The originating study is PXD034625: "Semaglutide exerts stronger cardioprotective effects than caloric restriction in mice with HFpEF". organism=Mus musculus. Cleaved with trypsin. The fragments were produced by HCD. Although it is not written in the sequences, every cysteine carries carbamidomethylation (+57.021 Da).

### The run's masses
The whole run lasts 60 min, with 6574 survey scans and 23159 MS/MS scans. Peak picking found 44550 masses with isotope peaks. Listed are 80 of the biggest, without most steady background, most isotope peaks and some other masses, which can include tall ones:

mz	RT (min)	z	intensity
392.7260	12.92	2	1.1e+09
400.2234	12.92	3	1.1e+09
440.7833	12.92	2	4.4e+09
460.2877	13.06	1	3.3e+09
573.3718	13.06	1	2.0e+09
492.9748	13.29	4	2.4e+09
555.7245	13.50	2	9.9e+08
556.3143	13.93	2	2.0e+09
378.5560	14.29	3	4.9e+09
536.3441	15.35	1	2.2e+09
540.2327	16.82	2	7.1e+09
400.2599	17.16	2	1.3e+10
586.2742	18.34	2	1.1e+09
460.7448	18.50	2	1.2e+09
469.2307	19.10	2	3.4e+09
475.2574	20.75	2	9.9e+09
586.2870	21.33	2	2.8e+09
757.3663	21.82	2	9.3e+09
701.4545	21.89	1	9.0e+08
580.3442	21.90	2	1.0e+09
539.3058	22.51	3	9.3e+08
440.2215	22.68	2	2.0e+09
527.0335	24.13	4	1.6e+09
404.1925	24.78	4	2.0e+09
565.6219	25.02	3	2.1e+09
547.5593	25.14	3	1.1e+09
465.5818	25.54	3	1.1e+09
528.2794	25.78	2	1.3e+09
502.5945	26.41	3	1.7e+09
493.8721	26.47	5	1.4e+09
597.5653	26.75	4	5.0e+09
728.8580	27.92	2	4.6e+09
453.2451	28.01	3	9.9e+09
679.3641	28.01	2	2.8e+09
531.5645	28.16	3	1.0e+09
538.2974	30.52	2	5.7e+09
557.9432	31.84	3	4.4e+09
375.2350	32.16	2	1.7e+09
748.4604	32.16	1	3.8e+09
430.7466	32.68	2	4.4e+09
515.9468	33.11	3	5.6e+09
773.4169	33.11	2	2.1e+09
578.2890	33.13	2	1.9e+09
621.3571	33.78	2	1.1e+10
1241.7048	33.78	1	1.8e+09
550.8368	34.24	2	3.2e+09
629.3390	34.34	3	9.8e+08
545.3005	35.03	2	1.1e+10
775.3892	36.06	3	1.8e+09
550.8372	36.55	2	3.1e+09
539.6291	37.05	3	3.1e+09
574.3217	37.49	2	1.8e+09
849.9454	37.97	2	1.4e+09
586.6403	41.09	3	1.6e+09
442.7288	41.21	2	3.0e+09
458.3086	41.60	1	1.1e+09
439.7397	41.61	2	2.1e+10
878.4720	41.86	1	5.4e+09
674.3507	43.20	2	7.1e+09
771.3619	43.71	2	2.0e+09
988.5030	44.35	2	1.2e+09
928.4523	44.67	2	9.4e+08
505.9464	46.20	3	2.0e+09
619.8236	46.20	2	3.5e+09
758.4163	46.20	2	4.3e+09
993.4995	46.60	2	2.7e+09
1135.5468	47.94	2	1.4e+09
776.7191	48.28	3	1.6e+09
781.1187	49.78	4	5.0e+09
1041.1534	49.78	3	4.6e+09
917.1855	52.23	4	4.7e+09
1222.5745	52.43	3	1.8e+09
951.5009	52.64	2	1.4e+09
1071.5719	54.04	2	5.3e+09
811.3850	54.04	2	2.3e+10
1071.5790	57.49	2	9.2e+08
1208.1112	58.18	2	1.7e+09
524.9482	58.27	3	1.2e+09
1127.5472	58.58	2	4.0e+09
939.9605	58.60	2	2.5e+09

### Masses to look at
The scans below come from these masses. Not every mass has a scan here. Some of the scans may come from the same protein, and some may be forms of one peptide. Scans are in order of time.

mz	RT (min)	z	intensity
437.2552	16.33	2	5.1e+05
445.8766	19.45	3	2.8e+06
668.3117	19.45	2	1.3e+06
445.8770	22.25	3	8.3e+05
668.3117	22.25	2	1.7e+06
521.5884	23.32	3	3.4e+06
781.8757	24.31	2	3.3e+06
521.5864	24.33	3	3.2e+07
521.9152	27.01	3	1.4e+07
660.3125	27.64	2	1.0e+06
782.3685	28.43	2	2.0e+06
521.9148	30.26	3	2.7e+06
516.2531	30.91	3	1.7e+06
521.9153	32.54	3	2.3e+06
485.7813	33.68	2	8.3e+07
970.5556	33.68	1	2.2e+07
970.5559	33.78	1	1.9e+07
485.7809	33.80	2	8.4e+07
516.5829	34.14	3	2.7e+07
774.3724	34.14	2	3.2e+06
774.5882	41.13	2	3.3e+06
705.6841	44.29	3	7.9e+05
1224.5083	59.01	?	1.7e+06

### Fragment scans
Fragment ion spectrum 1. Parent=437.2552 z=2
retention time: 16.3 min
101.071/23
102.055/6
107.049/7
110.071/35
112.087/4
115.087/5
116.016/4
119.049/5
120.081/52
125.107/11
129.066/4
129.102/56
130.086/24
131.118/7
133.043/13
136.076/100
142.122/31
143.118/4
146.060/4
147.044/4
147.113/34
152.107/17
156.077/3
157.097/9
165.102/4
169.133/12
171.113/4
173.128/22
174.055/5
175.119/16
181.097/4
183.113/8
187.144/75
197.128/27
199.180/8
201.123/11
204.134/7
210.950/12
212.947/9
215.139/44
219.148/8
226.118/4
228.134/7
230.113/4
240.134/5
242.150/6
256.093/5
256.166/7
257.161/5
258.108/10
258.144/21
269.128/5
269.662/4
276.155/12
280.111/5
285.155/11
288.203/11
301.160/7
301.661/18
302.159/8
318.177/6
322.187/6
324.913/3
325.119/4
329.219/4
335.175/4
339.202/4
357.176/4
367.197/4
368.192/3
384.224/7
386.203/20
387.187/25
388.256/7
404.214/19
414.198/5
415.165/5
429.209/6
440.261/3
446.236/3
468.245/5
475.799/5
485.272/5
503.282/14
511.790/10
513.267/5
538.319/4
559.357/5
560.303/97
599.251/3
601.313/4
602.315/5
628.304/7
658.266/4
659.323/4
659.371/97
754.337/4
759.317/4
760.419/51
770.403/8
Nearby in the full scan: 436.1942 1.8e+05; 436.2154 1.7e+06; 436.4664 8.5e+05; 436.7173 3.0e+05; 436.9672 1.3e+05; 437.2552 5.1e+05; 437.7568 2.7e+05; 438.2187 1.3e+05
Proposed sequence: LTVGVQEK 99%
Protein: Apolipoprotein A-IV (Apoa4, P06728)
Annotation:
y6	659.371
y5	560.303
a2	187.144
y1-H2O	129.102
y7	760.419
b2	215.139
y1	147.113
b2-H2O	197.128
y3-NH3	387.187
y1-NH3	130.086
Imm-Q	101.071
internal TV-CO	173.128
y2-H2O	258.144
y3-H2O	386.203
y3	404.214
y4	503.282
y2	276.155
internal GVQ	285.155
internal TV	201.123
internal QE	258.108
internal VG	157.097
internal TV-H2O	183.113
internal VGVQ	384.224
internal VQ	228.134
internal VGV	256.166
Imm-E	102.055
internal GVQE	414.198
y4-H2O	485.272
internal QE-CO	230.113
internal VQE	357.176

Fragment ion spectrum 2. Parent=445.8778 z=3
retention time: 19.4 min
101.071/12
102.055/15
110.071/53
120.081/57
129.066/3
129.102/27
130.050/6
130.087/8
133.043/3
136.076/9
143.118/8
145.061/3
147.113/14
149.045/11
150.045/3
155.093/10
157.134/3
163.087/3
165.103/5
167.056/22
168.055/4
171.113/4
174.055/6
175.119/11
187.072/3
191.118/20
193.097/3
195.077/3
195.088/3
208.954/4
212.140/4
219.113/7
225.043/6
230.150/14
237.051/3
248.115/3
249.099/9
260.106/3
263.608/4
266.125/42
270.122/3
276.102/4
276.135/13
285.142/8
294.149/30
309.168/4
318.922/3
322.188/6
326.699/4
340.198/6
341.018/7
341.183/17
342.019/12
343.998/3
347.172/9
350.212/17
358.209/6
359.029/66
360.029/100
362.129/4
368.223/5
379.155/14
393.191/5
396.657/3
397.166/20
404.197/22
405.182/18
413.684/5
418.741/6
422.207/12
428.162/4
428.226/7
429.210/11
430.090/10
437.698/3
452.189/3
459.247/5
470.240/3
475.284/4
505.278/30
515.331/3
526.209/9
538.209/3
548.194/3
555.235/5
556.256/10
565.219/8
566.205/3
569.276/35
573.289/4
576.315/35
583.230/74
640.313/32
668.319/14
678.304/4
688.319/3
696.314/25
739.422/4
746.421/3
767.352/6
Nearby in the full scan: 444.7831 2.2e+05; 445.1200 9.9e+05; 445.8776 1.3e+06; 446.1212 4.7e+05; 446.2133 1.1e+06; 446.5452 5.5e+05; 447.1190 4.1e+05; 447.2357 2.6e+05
Proposed sequence: HQMEGLAFQM[+15.9949]K 99%
Protein: Apolipoprotein A-IV (Apoa4, P06728)
Annotation:
b5	583.230
Imm-F	120.081
Imm-H	110.071
b2	266.125
y4	569.276
y5-CH4SO	576.315
y5	640.313
y2	294.149
y4-CH4SO	505.278
y1-H2O	129.102
b6	696.314
y3-H2O	404.197
internal AF-CO	191.118
b3	397.166
y3-NH3	405.182
Imm-E	102.055
y1	147.113
b3-H2O	379.155
a6	668.319
y2-CH4SO	230.150
internal FQ	276.135
Imm-Q	101.071
y3	422.207
b2-NH3	249.099
b4	526.209
internal AFQ	347.172
internal GL-CO	143.118
y4(2+)	285.142
y1-NH3	130.087
b5-H2O	565.219
internal AF	219.113
y3-CH4SO	358.209
b7	767.352
a5	555.235
b6-H2O	678.304
b4(2+)	263.608
internal QM[+15.9949]	276.102
internal GL	171.113
b2-H2O	248.115
b5-NH3	566.205
internal QM	260.106
internal EG	187.072
y7-CH4SO	746.421

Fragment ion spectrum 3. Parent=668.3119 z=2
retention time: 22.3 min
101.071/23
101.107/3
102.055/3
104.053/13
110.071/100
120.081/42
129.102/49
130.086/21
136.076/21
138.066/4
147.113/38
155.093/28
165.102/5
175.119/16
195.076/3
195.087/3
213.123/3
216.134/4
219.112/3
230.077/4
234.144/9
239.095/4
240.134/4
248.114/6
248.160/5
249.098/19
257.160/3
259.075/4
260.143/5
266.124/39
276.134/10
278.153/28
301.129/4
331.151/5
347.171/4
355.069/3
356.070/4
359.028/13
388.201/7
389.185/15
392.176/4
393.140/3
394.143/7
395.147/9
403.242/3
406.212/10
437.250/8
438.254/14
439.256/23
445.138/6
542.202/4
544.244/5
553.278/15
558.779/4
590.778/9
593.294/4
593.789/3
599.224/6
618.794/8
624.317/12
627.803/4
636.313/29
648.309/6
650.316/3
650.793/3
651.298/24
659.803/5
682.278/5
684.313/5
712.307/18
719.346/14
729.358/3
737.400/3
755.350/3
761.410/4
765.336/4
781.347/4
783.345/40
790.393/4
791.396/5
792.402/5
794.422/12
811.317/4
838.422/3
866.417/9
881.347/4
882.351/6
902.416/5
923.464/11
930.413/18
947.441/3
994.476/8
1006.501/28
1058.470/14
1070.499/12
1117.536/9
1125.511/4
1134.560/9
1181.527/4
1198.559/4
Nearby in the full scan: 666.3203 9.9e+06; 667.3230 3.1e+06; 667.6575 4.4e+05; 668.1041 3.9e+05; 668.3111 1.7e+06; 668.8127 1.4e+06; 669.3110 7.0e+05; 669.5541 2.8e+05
Proposed sequence: HQM[+15.9949]EGLAFQMK 99%
Protein: Apolipoprotein A-IV (Apoa4, P06728)
Annotation:
Imm-H	110.071
y1-H2O	129.102
Imm-F	120.081
b7	783.345
b2	266.124
y1	147.113
parent-CH4SO(2+)	636.313
y9-CH4SO	1006.501
y2	278.153
Imm-Q	101.071
y1-NH3	130.086
b2-NH3	249.098
b6	712.307
b8	930.413
y4	553.278
y3-NH3	389.185
b7-CH4SO	719.346
b9	1058.470
Imm-M	104.053
y9	1070.499
y5	624.317
y7	794.422
y8	923.464
internal FQ	276.134
y3	406.212
y10-CH4SO	1134.560
b3-H2O	395.147
b8-CH4SO	866.417
y10-H2O(2+)	590.778
b9-CH4SO	994.476
y3-H2O	388.201
b2-H2O	248.114
b5	599.224
b6-CH4SO	648.309
a6	684.313
a8	902.416
y2-H2O	260.143
parent-NH3(2+)	659.803
internal AFQ	347.171
b7(2+)	392.176
y10-NH3	1181.527
b4	542.202
b10-CH4SO	1125.511
y10	1198.559
b7-H2O	765.336
Imm-K	101.107
y6	737.400
internal AF	219.112
Imm-E	102.055
a7	755.350

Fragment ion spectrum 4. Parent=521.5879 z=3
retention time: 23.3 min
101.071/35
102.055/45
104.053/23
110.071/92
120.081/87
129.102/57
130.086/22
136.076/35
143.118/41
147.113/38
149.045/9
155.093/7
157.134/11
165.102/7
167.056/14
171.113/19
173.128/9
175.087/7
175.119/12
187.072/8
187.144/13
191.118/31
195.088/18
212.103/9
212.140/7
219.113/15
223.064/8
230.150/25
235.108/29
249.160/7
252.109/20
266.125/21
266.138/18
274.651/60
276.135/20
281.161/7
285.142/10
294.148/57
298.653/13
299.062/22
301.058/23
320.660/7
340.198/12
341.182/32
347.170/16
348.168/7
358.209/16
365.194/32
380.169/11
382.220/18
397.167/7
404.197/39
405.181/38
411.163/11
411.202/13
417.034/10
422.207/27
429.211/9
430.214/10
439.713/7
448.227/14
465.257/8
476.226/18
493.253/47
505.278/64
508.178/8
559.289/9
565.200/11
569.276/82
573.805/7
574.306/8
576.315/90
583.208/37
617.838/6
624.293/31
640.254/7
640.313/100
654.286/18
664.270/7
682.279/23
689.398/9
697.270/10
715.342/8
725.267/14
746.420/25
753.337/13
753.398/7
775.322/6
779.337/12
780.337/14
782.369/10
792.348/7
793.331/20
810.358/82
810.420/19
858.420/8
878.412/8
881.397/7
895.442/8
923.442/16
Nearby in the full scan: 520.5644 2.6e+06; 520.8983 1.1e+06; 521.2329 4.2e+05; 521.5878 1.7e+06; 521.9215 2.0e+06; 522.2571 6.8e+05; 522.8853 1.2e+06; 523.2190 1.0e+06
Relative to scan 2, the neutral mass is about 227.13 Da heavier. Shared peaks include that scan's y1, y2, y3, y4, y4(2+) and y5. Moved by the same mass: that scan's b2 to 493.253 (b4 here), b3 to 624.293 (b5 here), b4 to 753.337 (b6 here), b5 to 810.358 (b7 here), b6 to 923.442 (b8 here).
Proposed sequence: LNHQMEGLAFQM[+15.9949]K 99%
Protein: Apolipoprotein A-IV (Apoa4, P06728)
Annotation:
y5	640.313
Imm-H	110.071
y5-CH4SO	576.315
Imm-F	120.081
b7	810.358
y4	569.276
y4-CH4SO	505.278
y2	294.148
y1-H2O	129.102
b4	493.253
Imm-E	102.055
y3-H2O	404.197
y1	147.113
y3-NH3	405.181
Imm-Q	101.071
b3	365.194
b5	624.293
y3	422.207
y7-CH4SO	746.420
y2-CH4SO	230.150
Imm-M	104.053
y1-NH3	130.086
b7-NH3	793.331
y7	810.420
b4-NH3	476.226
y3-CH4SO	358.209
b8	923.442
internal AFQ	347.170
b6	753.337
internal NHQ	380.169
y4(2+)	285.142
y6-CH4SO	689.398
a8	895.442
a4	465.257
y6	753.398
b3-NH3	348.168
y5(2+)	320.660
b7-H2O	792.348
b7-NH3(2+)	397.167

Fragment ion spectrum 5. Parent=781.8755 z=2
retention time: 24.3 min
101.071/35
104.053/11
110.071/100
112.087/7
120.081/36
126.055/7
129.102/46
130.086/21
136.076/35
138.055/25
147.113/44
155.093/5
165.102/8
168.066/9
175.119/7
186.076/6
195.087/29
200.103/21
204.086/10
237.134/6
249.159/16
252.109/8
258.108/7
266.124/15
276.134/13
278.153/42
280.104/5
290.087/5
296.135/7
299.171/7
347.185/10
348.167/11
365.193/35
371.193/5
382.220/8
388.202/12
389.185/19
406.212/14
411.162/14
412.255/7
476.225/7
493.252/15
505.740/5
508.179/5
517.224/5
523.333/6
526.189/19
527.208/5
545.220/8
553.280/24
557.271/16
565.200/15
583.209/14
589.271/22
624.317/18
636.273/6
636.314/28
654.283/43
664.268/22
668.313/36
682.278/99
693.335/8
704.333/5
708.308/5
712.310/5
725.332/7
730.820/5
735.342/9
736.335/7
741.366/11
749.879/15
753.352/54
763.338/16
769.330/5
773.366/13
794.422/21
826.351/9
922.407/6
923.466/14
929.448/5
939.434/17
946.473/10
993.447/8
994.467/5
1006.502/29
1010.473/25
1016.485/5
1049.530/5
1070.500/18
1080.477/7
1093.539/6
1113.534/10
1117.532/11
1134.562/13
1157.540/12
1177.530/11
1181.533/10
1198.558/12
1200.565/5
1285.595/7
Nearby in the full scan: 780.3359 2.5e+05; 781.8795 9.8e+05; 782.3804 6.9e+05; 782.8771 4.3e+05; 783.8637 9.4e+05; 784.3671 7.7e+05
Same neutral mass as scan 4, in a different charge state. A modification may sit on another residue here, which would move the fragments between the two sites. The peaks in common include scan 4's b3, b4 and y1.
Proposed sequence: LNHQM[+15.9949]EGLAFQMK 99%
Protein: Apolipoprotein A-IV (Apoa4, P06728)
Annotation:
Imm-H	110.071
y1-H2O	129.102
y1	147.113
y2	278.153
y11(2+)	668.313
Imm-F	120.081
b3	365.193
Imm-Q	101.071
y9-CH4SO	1006.502
y11-CH4SO(2+)	636.314
b9	1010.473
y4	553.280
y1-NH3	130.086
y7	794.422
y3-NH3	389.185
y5	624.317
y9	1070.500
b8	939.434
parent-CH4SO(2+)	749.879
b4	493.252
y3	406.212
y8	923.466
parent-NH3(2+)	773.366
y10-CH4SO	1134.562
b10	1157.540
y10	1198.558
y3-H2O	388.202
Imm-M	104.053
b3-NH3	348.167
b9-CH4SO	946.473
y10-NH3	1181.533
b3-H2O	347.185
b7	826.351
y12-CH4SO(2+)	693.335
b9-NH3	993.447
y12(2+)	725.332
b4-NH3	476.225
b11	1285.595
b8-NH3	922.407
b10-CH4SO	1093.539
b6	769.330
b9(2+)	505.740
internal EGLA	371.193

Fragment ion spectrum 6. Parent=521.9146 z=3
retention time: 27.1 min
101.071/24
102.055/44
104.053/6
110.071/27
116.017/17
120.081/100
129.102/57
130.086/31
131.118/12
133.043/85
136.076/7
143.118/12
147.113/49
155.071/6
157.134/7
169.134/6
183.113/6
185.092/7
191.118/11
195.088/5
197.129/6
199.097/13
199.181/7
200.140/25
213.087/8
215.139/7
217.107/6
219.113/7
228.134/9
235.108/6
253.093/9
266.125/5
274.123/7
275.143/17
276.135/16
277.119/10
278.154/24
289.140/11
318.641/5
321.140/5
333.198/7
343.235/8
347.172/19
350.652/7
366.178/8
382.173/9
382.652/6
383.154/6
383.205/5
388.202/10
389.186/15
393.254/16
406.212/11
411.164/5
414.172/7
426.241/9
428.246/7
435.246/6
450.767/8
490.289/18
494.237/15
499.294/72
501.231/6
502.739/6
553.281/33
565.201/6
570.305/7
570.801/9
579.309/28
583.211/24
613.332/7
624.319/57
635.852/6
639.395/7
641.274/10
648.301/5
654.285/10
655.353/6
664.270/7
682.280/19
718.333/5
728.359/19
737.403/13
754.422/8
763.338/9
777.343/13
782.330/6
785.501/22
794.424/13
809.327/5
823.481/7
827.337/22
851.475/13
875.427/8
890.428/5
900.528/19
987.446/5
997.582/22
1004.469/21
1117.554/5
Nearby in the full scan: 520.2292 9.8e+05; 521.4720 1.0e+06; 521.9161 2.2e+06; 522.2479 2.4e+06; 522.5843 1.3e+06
Relative to scan 4, this peptide measures about 0.98 Da heavier. The peaks in common include that scan's y1. Moved by the same mass: that scan's b3 to 366.178, b4 to 494.237.
Proposed sequence: LN[+0.9840]HQM[+15.9949]EGLAFQMK 98%
Protein: Apolipoprotein A-IV (Apoa4, P06728)
Annotation:
Imm-F	120.081
y1-H2O	129.102
y5	624.319
y1	147.113
Imm-E	102.055
y4	553.281
y1-NH3	130.086
Imm-H	110.071
y2	278.154
Imm-Q	101.071
b7	827.337
internal AFQ	347.172
y3-NH3	389.186
b4	494.237
y7	794.424
y6	737.403
y3	406.212
b5	641.274
y3-H2O	388.202
b7-CH4SO	763.338
b3	366.178
b7(2+)	414.172
Imm-M	104.053
b5(2+)	321.140
b7-H2O	809.327

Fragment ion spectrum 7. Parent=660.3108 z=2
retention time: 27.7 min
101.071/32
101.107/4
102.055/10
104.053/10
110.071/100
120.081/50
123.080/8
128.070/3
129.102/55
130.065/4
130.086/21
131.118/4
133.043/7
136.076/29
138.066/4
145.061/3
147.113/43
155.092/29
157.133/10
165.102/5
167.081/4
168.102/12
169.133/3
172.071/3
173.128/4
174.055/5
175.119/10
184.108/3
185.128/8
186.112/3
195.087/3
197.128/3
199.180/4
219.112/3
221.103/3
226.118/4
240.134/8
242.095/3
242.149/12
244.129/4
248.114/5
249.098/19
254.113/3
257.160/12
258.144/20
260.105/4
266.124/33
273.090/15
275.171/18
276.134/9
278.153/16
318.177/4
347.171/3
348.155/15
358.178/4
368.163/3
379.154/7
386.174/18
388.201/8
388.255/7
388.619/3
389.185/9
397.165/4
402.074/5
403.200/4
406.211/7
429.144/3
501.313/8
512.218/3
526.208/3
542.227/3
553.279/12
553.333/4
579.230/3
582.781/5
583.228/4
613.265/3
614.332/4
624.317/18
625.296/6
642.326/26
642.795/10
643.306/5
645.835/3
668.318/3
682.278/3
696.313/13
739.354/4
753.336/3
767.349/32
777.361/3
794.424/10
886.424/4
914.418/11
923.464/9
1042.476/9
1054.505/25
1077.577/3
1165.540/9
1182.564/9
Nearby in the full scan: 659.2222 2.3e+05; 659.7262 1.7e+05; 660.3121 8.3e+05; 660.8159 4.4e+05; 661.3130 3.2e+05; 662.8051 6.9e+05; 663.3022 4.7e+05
Relative to scan 3, this peptide measures about 16.00 Da lighter. Shared peaks include scan 3's b2, y1, y2, y3, y4, y5, y7 and y8. Shifted by that mass: scan 3's b4 to 526.208, b5 to 583.228, b6 to 696.313, b7 to 767.349, b8 to 914.418.
Proposed sequence: HQMEGLAFQMK 90%
Protein: Apolipoprotein A-IV (Apoa4, P06728)
Annotation:
Imm-H	110.071
y1-H2O	129.102
Imm-F	120.081
y1	147.113
b2	266.124
Imm-Q	101.071
b7	767.349
y9	1054.505
y1-NH3	130.086
b2-NH3	249.098
y5	624.317
y2	278.153
b6	696.313
internal GLA	242.149
y4	553.279
b8	914.418
y7	794.424
Imm-E	102.055
Imm-M	104.053
internal LA-CO	157.133
y10	1182.564
y8	923.464
y3-NH3	389.185
b9	1042.476
y10-NH3	1165.540
internal FQ	276.134
internal LA	185.128
y3-H2O	388.201
y3	406.211
b3-H2O	379.154
y10-H2O(2+)	582.781
b2-H2O	248.114
a8	886.424
b3	397.165
internal QM	260.105
a7	739.354
Imm-K	101.107
b5	583.228
b4	526.208
internal AFQ	347.171
a6	668.318
internal AF	219.112

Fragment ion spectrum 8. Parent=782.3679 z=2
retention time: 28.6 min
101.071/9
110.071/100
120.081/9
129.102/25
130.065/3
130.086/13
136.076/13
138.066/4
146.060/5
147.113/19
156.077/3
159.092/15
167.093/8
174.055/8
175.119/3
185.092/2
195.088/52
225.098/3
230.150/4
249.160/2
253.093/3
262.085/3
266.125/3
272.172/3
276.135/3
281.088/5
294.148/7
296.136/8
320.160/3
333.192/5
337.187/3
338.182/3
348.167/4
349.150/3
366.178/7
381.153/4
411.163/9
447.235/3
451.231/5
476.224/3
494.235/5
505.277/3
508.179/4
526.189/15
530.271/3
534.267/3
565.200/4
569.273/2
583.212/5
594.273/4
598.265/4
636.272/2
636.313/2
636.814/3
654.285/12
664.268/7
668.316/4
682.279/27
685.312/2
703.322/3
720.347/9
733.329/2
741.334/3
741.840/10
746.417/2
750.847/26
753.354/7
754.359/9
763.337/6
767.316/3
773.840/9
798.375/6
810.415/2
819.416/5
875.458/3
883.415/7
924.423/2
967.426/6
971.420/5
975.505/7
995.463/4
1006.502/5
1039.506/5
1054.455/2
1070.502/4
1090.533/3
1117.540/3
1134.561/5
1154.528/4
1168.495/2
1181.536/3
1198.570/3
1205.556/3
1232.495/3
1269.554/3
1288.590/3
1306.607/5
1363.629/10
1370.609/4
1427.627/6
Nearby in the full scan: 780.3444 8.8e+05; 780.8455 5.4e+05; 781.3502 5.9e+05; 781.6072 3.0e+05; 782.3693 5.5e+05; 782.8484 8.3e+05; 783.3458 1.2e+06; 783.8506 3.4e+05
Same neutral mass as scan 6, at another charge, but 2 min later. A modification may sit on another residue here, which would move the fragments between the two sites. Recurring here: scan 6's b3, b4 and y1.
Proposed sequence: LN[+0.9840]HQMEGLAFQM[+15.9949]K 90%
Protein: Apolipoprotein A-IV (Apoa4, P06728)
Annotation:
Imm-H	110.071
y1-H2O	129.102
y1	147.113
y1-NH3	130.086
Imm-F	120.081
Imm-Q	101.071
y2	294.148
b3	366.178
y9-CH4SO	1006.502
y10-CH4SO	1134.561
b4	494.235
y2-CH4SO	230.150
b3-H2O	348.167
b9	995.463
y9	1070.502
y11(2+)	668.316
internal N[+0.9840]HQ	381.153
b3-NH3	349.150
y10	1198.570
y10-NH3	1181.536
y11-CH4SO(2+) isotope	636.814
y4-CH4SO	505.277
a3	338.182
y8-CH4SO	875.458
b4-H2O	476.224
y11-CH4SO(2+)	636.313
b8	924.423
y4	569.273
y7-CH4SO	746.417
y7	810.415

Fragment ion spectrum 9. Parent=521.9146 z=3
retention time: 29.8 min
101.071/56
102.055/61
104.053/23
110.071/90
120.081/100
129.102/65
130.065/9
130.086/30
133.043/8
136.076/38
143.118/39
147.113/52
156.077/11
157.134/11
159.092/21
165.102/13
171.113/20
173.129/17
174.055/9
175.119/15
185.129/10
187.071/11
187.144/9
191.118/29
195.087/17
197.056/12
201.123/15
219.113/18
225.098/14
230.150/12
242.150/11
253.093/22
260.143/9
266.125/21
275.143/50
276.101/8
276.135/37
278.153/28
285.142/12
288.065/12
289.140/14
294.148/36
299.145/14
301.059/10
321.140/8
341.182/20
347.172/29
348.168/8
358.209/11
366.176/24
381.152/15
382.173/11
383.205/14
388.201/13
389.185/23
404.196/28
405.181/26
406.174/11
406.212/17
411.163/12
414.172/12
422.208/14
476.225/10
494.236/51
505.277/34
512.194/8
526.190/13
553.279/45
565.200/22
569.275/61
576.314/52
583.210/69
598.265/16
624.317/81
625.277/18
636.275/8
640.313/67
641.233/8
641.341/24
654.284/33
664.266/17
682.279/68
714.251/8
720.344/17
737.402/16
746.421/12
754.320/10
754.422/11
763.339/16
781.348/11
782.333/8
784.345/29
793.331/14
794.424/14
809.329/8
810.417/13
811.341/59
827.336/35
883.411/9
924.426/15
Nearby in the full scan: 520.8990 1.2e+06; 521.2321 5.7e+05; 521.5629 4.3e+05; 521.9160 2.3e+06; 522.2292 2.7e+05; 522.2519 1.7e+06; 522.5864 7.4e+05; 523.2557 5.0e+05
Same precursor as scan 6, but 3 min later. A modification may sit on another residue here, which would move the fragments between the two sites. Recurring here: that scan's b3, b4 and y1.
Proposed sequence: LN[+0.9840]HQMEGLAFQM[+15.9949]K 90%
Protein: Apolipoprotein A-IV (Apoa4, P06728)
Annotation:
Imm-F	120.081
Imm-H	110.071
y5	640.313
y1-H2O	129.102
y4	569.275
Imm-E	102.055
b7	811.341
Imm-Q	101.071
y5-CH4SO	576.314
y1	147.113
b4	494.236
y2	294.148
y4-CH4SO	505.277
y1-NH3	130.086
internal AFQ	347.172
y3-H2O	404.196
y3-NH3	405.181
b3	366.176
Imm-M	104.053
b5	625.277
internal N[+0.9840]HQ	381.152
a2	201.123
b8	924.426
y3	422.208
b7-H2O	793.331
y7	810.417
y7-CH4SO	746.421
y2-CH4SO	230.150
y4(2+)	285.142
y3-CH4SO	358.209
internal GLA	242.150
b7(2+)	406.174
b6	754.320
b4-H2O	476.225
internal N[+0.9840]HQM	512.194
b3-H2O	348.168

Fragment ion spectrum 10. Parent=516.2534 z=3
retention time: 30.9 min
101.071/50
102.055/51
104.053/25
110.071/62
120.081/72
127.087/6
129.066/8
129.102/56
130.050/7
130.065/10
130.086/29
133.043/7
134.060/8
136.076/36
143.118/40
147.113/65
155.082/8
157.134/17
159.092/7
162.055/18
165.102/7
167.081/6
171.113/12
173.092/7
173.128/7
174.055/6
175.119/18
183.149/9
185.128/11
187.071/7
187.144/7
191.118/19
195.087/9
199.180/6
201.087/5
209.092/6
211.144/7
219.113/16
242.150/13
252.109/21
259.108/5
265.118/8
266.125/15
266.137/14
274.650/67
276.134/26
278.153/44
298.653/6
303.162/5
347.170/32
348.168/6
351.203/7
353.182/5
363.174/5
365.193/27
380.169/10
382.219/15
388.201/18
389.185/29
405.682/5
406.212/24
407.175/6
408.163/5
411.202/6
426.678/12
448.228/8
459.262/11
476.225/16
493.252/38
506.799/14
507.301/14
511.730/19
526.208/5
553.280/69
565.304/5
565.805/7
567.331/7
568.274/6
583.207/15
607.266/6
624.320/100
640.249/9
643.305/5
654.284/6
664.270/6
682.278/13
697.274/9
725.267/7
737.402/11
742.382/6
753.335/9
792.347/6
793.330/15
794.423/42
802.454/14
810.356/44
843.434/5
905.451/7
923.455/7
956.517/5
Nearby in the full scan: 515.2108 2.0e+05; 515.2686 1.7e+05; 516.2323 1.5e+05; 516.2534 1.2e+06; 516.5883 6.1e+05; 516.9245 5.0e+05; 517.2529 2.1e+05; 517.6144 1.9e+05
Compared with scan 5, this peptide measures about 16.00 Da lighter. The peaks in common include that scan's b3, b4, y1, y2, y3, y4, y5 and y7. Shifted by that mass: that scan's b6 to 753.335, b7 to 810.356.
Proposed sequence: LNHQMEGLAFQMK 99%
Protein: Apolipoprotein A-IV (Apoa4, P06728)
Annotation:
y5	624.320
Imm-F	120.081
y4	553.280
y1	147.113
Imm-H	110.071
y1-H2O	129.102
Imm-E	102.055
Imm-Q	101.071
y2	278.153
b7	810.356
y7	794.423
internal GL-CO	143.118
b4	493.252
internal AFQ	347.170
y1-NH3	130.086
y3-NH3	389.185
b3	365.193
internal FQ	276.134
Imm-M	104.053
y3	406.212
internal NH	252.109
internal AF-CO	191.118
y3-H2O	388.201
internal LA-CO	157.134
b4-NH3	476.225
internal AF	219.113
internal HQ	266.125
b7-NH3	793.330
internal GLA	242.150
internal GL	171.113
internal LA	185.128
y6	737.402
internal NHQ	380.169
b6	753.335
internal EG	187.071
y8-H2O	905.451
internal FQM	407.175
b3-NH3	348.168
b5-NH3	607.266
b7-H2O	792.347
b7(2+)	405.682
internal HQME	526.208

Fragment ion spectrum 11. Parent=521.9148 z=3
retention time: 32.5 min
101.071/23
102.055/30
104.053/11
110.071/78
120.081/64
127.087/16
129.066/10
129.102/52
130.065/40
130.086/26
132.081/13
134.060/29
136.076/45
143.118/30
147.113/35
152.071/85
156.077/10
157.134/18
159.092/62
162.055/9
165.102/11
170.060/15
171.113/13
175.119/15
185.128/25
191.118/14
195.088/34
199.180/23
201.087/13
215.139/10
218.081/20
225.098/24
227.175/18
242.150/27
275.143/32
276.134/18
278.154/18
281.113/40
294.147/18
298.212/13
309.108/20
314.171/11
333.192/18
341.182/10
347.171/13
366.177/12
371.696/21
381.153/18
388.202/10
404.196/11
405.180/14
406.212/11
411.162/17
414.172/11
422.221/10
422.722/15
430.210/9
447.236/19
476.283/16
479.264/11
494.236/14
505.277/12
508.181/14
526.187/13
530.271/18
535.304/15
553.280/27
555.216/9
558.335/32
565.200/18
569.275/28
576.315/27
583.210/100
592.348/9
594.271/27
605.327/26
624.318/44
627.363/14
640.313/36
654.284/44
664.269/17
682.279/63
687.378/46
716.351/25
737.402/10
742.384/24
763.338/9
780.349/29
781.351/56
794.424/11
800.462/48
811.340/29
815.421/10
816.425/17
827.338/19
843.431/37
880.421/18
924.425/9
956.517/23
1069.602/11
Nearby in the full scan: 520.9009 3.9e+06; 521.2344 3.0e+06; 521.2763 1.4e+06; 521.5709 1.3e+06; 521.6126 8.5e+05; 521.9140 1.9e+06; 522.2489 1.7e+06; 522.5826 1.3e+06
The same precursor as scan 6, but 5 min later. Shared peaks include scan 6's b7(2+), y1, y2, y3, y4, y5, y6 and y7.
Proposed sequence: LN[+0.9840]HQM[+15.9949]EGLAFQMK 98%
Protein: Apolipoprotein A-IV (Apoa4, P06728)
Annotation:
Imm-H	110.071
Imm-F	120.081
y1-H2O	129.102
y5	624.318
y1	147.113
Imm-E	102.055
y4	553.280
y1-NH3	130.086
Imm-Q	101.071
b7	827.338
y2	278.154
b4	494.236
b3	366.177
b7(2+)	414.172
Imm-M	104.053
y7	794.424
y3	406.212
y6	737.402
y3-H2O	388.202
b7-CH4SO	763.338

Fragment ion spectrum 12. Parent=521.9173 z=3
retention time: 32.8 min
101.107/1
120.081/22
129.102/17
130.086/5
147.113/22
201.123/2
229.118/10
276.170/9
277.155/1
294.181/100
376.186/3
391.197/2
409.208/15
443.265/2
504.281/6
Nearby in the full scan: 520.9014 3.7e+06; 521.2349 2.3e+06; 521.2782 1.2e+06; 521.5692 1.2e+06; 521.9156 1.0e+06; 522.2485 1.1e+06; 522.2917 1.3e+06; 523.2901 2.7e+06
Proposed sequence: no confident match

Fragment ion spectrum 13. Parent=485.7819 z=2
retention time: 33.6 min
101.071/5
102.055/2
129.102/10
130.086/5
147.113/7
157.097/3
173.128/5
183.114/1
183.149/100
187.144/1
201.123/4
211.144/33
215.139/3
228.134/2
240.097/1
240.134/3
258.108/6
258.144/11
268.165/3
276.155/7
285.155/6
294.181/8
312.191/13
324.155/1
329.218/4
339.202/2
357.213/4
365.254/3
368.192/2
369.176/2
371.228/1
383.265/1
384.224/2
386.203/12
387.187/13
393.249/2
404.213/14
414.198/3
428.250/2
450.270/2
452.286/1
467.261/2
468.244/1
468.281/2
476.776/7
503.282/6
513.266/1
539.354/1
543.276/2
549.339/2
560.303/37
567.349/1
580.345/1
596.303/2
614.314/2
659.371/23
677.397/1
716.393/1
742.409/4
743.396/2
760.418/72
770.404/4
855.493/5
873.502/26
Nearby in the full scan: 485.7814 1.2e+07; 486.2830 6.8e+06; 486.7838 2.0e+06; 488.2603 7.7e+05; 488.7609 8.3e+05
Compared with scan 1, this peptide measures about 97.05 Da heavier. The peaks in common include scan 1's y1, y2, y3, y4, y5, y6 and y7. Moved by the same mass: scan 1's b2 to 312.191 (b3 here).
Proposed sequence: PLTVGVQEK 99%
Protein: Apolipoprotein A-IV (Apoa4, P06728)
Annotation:
a2	183.149
y7	760.418
y5	560.303
b2	211.144
y8	873.502
y6	659.371
y3	404.213
y3-NH3	387.187
b3	312.191
y3-H2O	386.203
y2-H2O	258.144
y1-H2O	129.102
b3-H2O	294.181
parent-H2O(2+)	476.776
y1	147.113
y2	276.155
internal QE	258.108
internal GVQ	285.155
y4	503.282
Imm-Q	101.071
y8-H2O	855.493
internal TV-CO	173.128
y1-NH3	130.086
internal TVGV	357.213
internal TV	201.123
y7-H2O	742.409
internal LT	215.139
internal GVQE	414.198
internal VG	157.097
b4-H2O	393.249
y8-H2O(2+)	428.250
internal VGVQ	384.224
b5-H2O	450.270
b6-H2O	549.339
y7-NH3	743.396
Imm-E	102.055
b5	468.281
internal VQ	228.134
y5-NH3	543.276
internal LTVG	371.228
b6	567.349
internal QE-H2O	240.097
internal LT-CO	187.144
b7-H2O	677.397
internal TV-H2O	183.114
a6	539.354

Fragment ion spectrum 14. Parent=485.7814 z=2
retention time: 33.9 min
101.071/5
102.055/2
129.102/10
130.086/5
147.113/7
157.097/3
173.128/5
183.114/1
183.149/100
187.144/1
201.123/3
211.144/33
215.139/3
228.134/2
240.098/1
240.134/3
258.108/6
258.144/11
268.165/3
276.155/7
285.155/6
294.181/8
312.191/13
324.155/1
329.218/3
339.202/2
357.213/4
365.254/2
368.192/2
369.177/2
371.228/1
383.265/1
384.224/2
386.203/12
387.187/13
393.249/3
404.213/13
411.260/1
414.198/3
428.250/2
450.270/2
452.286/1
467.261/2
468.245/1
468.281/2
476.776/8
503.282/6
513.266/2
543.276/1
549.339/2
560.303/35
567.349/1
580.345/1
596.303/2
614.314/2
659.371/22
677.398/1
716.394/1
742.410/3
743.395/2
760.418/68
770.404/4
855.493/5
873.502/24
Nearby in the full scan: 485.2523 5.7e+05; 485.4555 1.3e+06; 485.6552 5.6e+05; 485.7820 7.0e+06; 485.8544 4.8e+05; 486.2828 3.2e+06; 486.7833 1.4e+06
Same precursor as scan 13 and at about the same time. Recurring here: that scan's y1, y2, y3, y4, y5, y6, y7 and y8.
Proposed sequence: PLTVGVQEK 99%
Protein: Apolipoprotein A-IV (Apoa4, P06728)
Annotation:
a2	183.149
y7	760.418
y5	560.303
b2	211.144
y8	873.502
y6	659.371
y3	404.213
y3-NH3	387.187
b3	312.191
y3-H2O	386.203
y2-H2O	258.144
y1-H2O	129.102
b3-H2O	294.181
parent-H2O(2+)	476.776
y1	147.113
y2	276.155
y4	503.282
internal QE	258.108
internal GVQ	285.155
Imm-Q	101.071
internal TV-CO	173.128
y8-H2O	855.493
y1-NH3	130.086
internal TVGV	357.213
internal TV	201.123
y7-H2O	742.410
internal LT	215.139
internal GVQE	414.198
internal VG	157.097
b4-H2O	393.249
y8-H2O(2+)	428.250
b5-H2O	450.270
internal VGVQ	384.224
Imm-E	102.055
b5	468.281
b6-H2O	549.339
y7-NH3	743.395
internal VQ	228.134
y5-NH3	543.276
a4	383.265
internal LT-CO	187.144
b6	567.349
internal QE-H2O	240.098
internal LTVG	371.228
internal TV-H2O	183.114
b4	411.260
b7-H2O	677.398

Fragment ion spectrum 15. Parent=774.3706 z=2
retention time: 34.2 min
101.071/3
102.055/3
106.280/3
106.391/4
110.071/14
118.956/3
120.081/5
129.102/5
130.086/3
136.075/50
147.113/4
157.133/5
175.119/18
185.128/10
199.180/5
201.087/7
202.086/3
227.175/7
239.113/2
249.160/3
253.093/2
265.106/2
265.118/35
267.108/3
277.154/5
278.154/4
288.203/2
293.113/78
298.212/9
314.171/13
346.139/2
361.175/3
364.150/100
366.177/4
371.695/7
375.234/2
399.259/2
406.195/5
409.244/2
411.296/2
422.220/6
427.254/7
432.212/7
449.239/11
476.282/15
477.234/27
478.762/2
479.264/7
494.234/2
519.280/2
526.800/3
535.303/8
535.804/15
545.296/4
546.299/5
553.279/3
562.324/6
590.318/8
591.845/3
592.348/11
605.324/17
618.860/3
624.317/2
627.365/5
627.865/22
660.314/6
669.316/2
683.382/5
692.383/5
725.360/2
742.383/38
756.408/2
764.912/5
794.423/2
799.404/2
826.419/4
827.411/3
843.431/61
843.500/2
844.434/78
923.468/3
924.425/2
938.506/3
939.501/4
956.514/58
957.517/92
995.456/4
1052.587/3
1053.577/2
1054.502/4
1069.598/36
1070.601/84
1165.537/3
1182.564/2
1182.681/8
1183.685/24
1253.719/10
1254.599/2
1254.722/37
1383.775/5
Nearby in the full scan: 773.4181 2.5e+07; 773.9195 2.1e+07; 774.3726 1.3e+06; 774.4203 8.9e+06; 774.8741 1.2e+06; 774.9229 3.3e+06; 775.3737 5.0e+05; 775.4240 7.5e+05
Compared with scan 10, the neutral mass is about 0.99 Da heavier. The peaks in common include scan 10's y1, y2, y4, y5 and y7. Moved by the same mass: scan 10's b3 to 366.177, b4 to 494.234.
Proposed sequence: LN[+0.9840]HQMEGLAFQMK 85%
Protein: Apolipoprotein A-IV (Apoa4, P06728)
Annotation:
Imm-H	110.071
y11(2+)	660.314
Imm-F	120.081
y1-H2O	129.102
y1	147.113
y2	278.154
y9	1054.502
b9	995.456
b3	366.177
y4	553.279
Imm-E	102.055
y8	923.468
y1-NH3	130.086
Imm-Q	101.071
y10-NH3	1165.537
b8	924.425
y7	794.423
y10	1182.564
y5	624.317
b4	494.234

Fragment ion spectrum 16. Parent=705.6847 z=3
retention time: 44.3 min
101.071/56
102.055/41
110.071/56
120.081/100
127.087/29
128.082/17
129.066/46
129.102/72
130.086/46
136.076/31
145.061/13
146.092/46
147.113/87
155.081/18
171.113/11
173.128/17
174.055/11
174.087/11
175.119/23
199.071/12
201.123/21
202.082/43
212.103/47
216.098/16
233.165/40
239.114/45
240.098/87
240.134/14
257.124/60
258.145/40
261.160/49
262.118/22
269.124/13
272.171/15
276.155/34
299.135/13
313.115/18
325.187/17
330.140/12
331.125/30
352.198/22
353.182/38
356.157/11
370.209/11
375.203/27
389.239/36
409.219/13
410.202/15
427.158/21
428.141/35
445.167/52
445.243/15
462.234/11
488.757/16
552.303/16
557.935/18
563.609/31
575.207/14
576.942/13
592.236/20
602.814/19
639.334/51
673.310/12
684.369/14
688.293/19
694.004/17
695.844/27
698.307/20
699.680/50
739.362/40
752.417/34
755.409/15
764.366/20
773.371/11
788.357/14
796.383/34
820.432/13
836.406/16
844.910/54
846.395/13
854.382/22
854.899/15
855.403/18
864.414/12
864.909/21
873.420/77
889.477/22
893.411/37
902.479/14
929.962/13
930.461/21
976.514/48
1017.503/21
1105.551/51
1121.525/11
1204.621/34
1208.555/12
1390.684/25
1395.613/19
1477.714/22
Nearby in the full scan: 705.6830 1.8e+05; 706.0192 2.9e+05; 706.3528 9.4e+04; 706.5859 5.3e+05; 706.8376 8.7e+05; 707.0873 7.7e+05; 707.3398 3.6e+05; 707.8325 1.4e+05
Proposed sequence: none found

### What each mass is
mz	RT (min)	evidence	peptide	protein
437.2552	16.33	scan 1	LTVGVQEK	Apoa4
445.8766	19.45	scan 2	HQMEGLAFQM[+15.9949]K	Apoa4
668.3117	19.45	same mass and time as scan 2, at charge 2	HQMEGLAFQM[+15.9949]K	Apoa4
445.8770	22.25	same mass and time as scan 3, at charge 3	HQM[+15.9949]EGLAFQMK	Apoa4
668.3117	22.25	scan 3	HQM[+15.9949]EGLAFQMK	Apoa4
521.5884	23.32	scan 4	LNHQMEGLAFQM[+15.9949]K	Apoa4
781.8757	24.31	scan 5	LNHQM[+15.9949]EGLAFQMK	Apoa4
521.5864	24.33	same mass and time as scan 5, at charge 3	LNHQM[+15.9949]EGLAFQMK	Apoa4
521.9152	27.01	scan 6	LN[+0.9840]HQM[+15.9949]EGLAFQMK	Apoa4
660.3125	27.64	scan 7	HQMEGLAFQMK	Apoa4
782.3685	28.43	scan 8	LN[+0.9840]HQMEGLAFQM[+15.9949]K	Apoa4
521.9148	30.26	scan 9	LN[+0.9840]HQMEGLAFQM[+15.9949]K	Apoa4
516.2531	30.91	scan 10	LNHQMEGLAFQMK	Apoa4
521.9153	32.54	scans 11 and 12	LN[+0.9840]HQM[+15.9949]EGLAFQMK	Apoa4
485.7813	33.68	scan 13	PLTVGVQEK	Apoa4
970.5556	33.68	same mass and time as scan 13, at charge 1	PLTVGVQEK	Apoa4
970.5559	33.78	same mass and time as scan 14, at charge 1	PLTVGVQEK	Apoa4
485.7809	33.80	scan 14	PLTVGVQEK	Apoa4
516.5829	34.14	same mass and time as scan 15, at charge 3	LN[+0.9840]HQMEGLAFQMK	Apoa4
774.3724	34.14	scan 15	LN[+0.9840]HQMEGLAFQMK	Apoa4
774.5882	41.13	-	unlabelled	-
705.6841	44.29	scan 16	unlabelled	-
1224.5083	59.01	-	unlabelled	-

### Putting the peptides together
- Scans 1, 2, 3, 4, 5, 6, 7, 8, 9, 10, 11, 13, 14 and 15: 4 peptides of Apolipoprotein A-IV (Apoa4, P06728). These scans cover residues 225-246 of its 395 residues.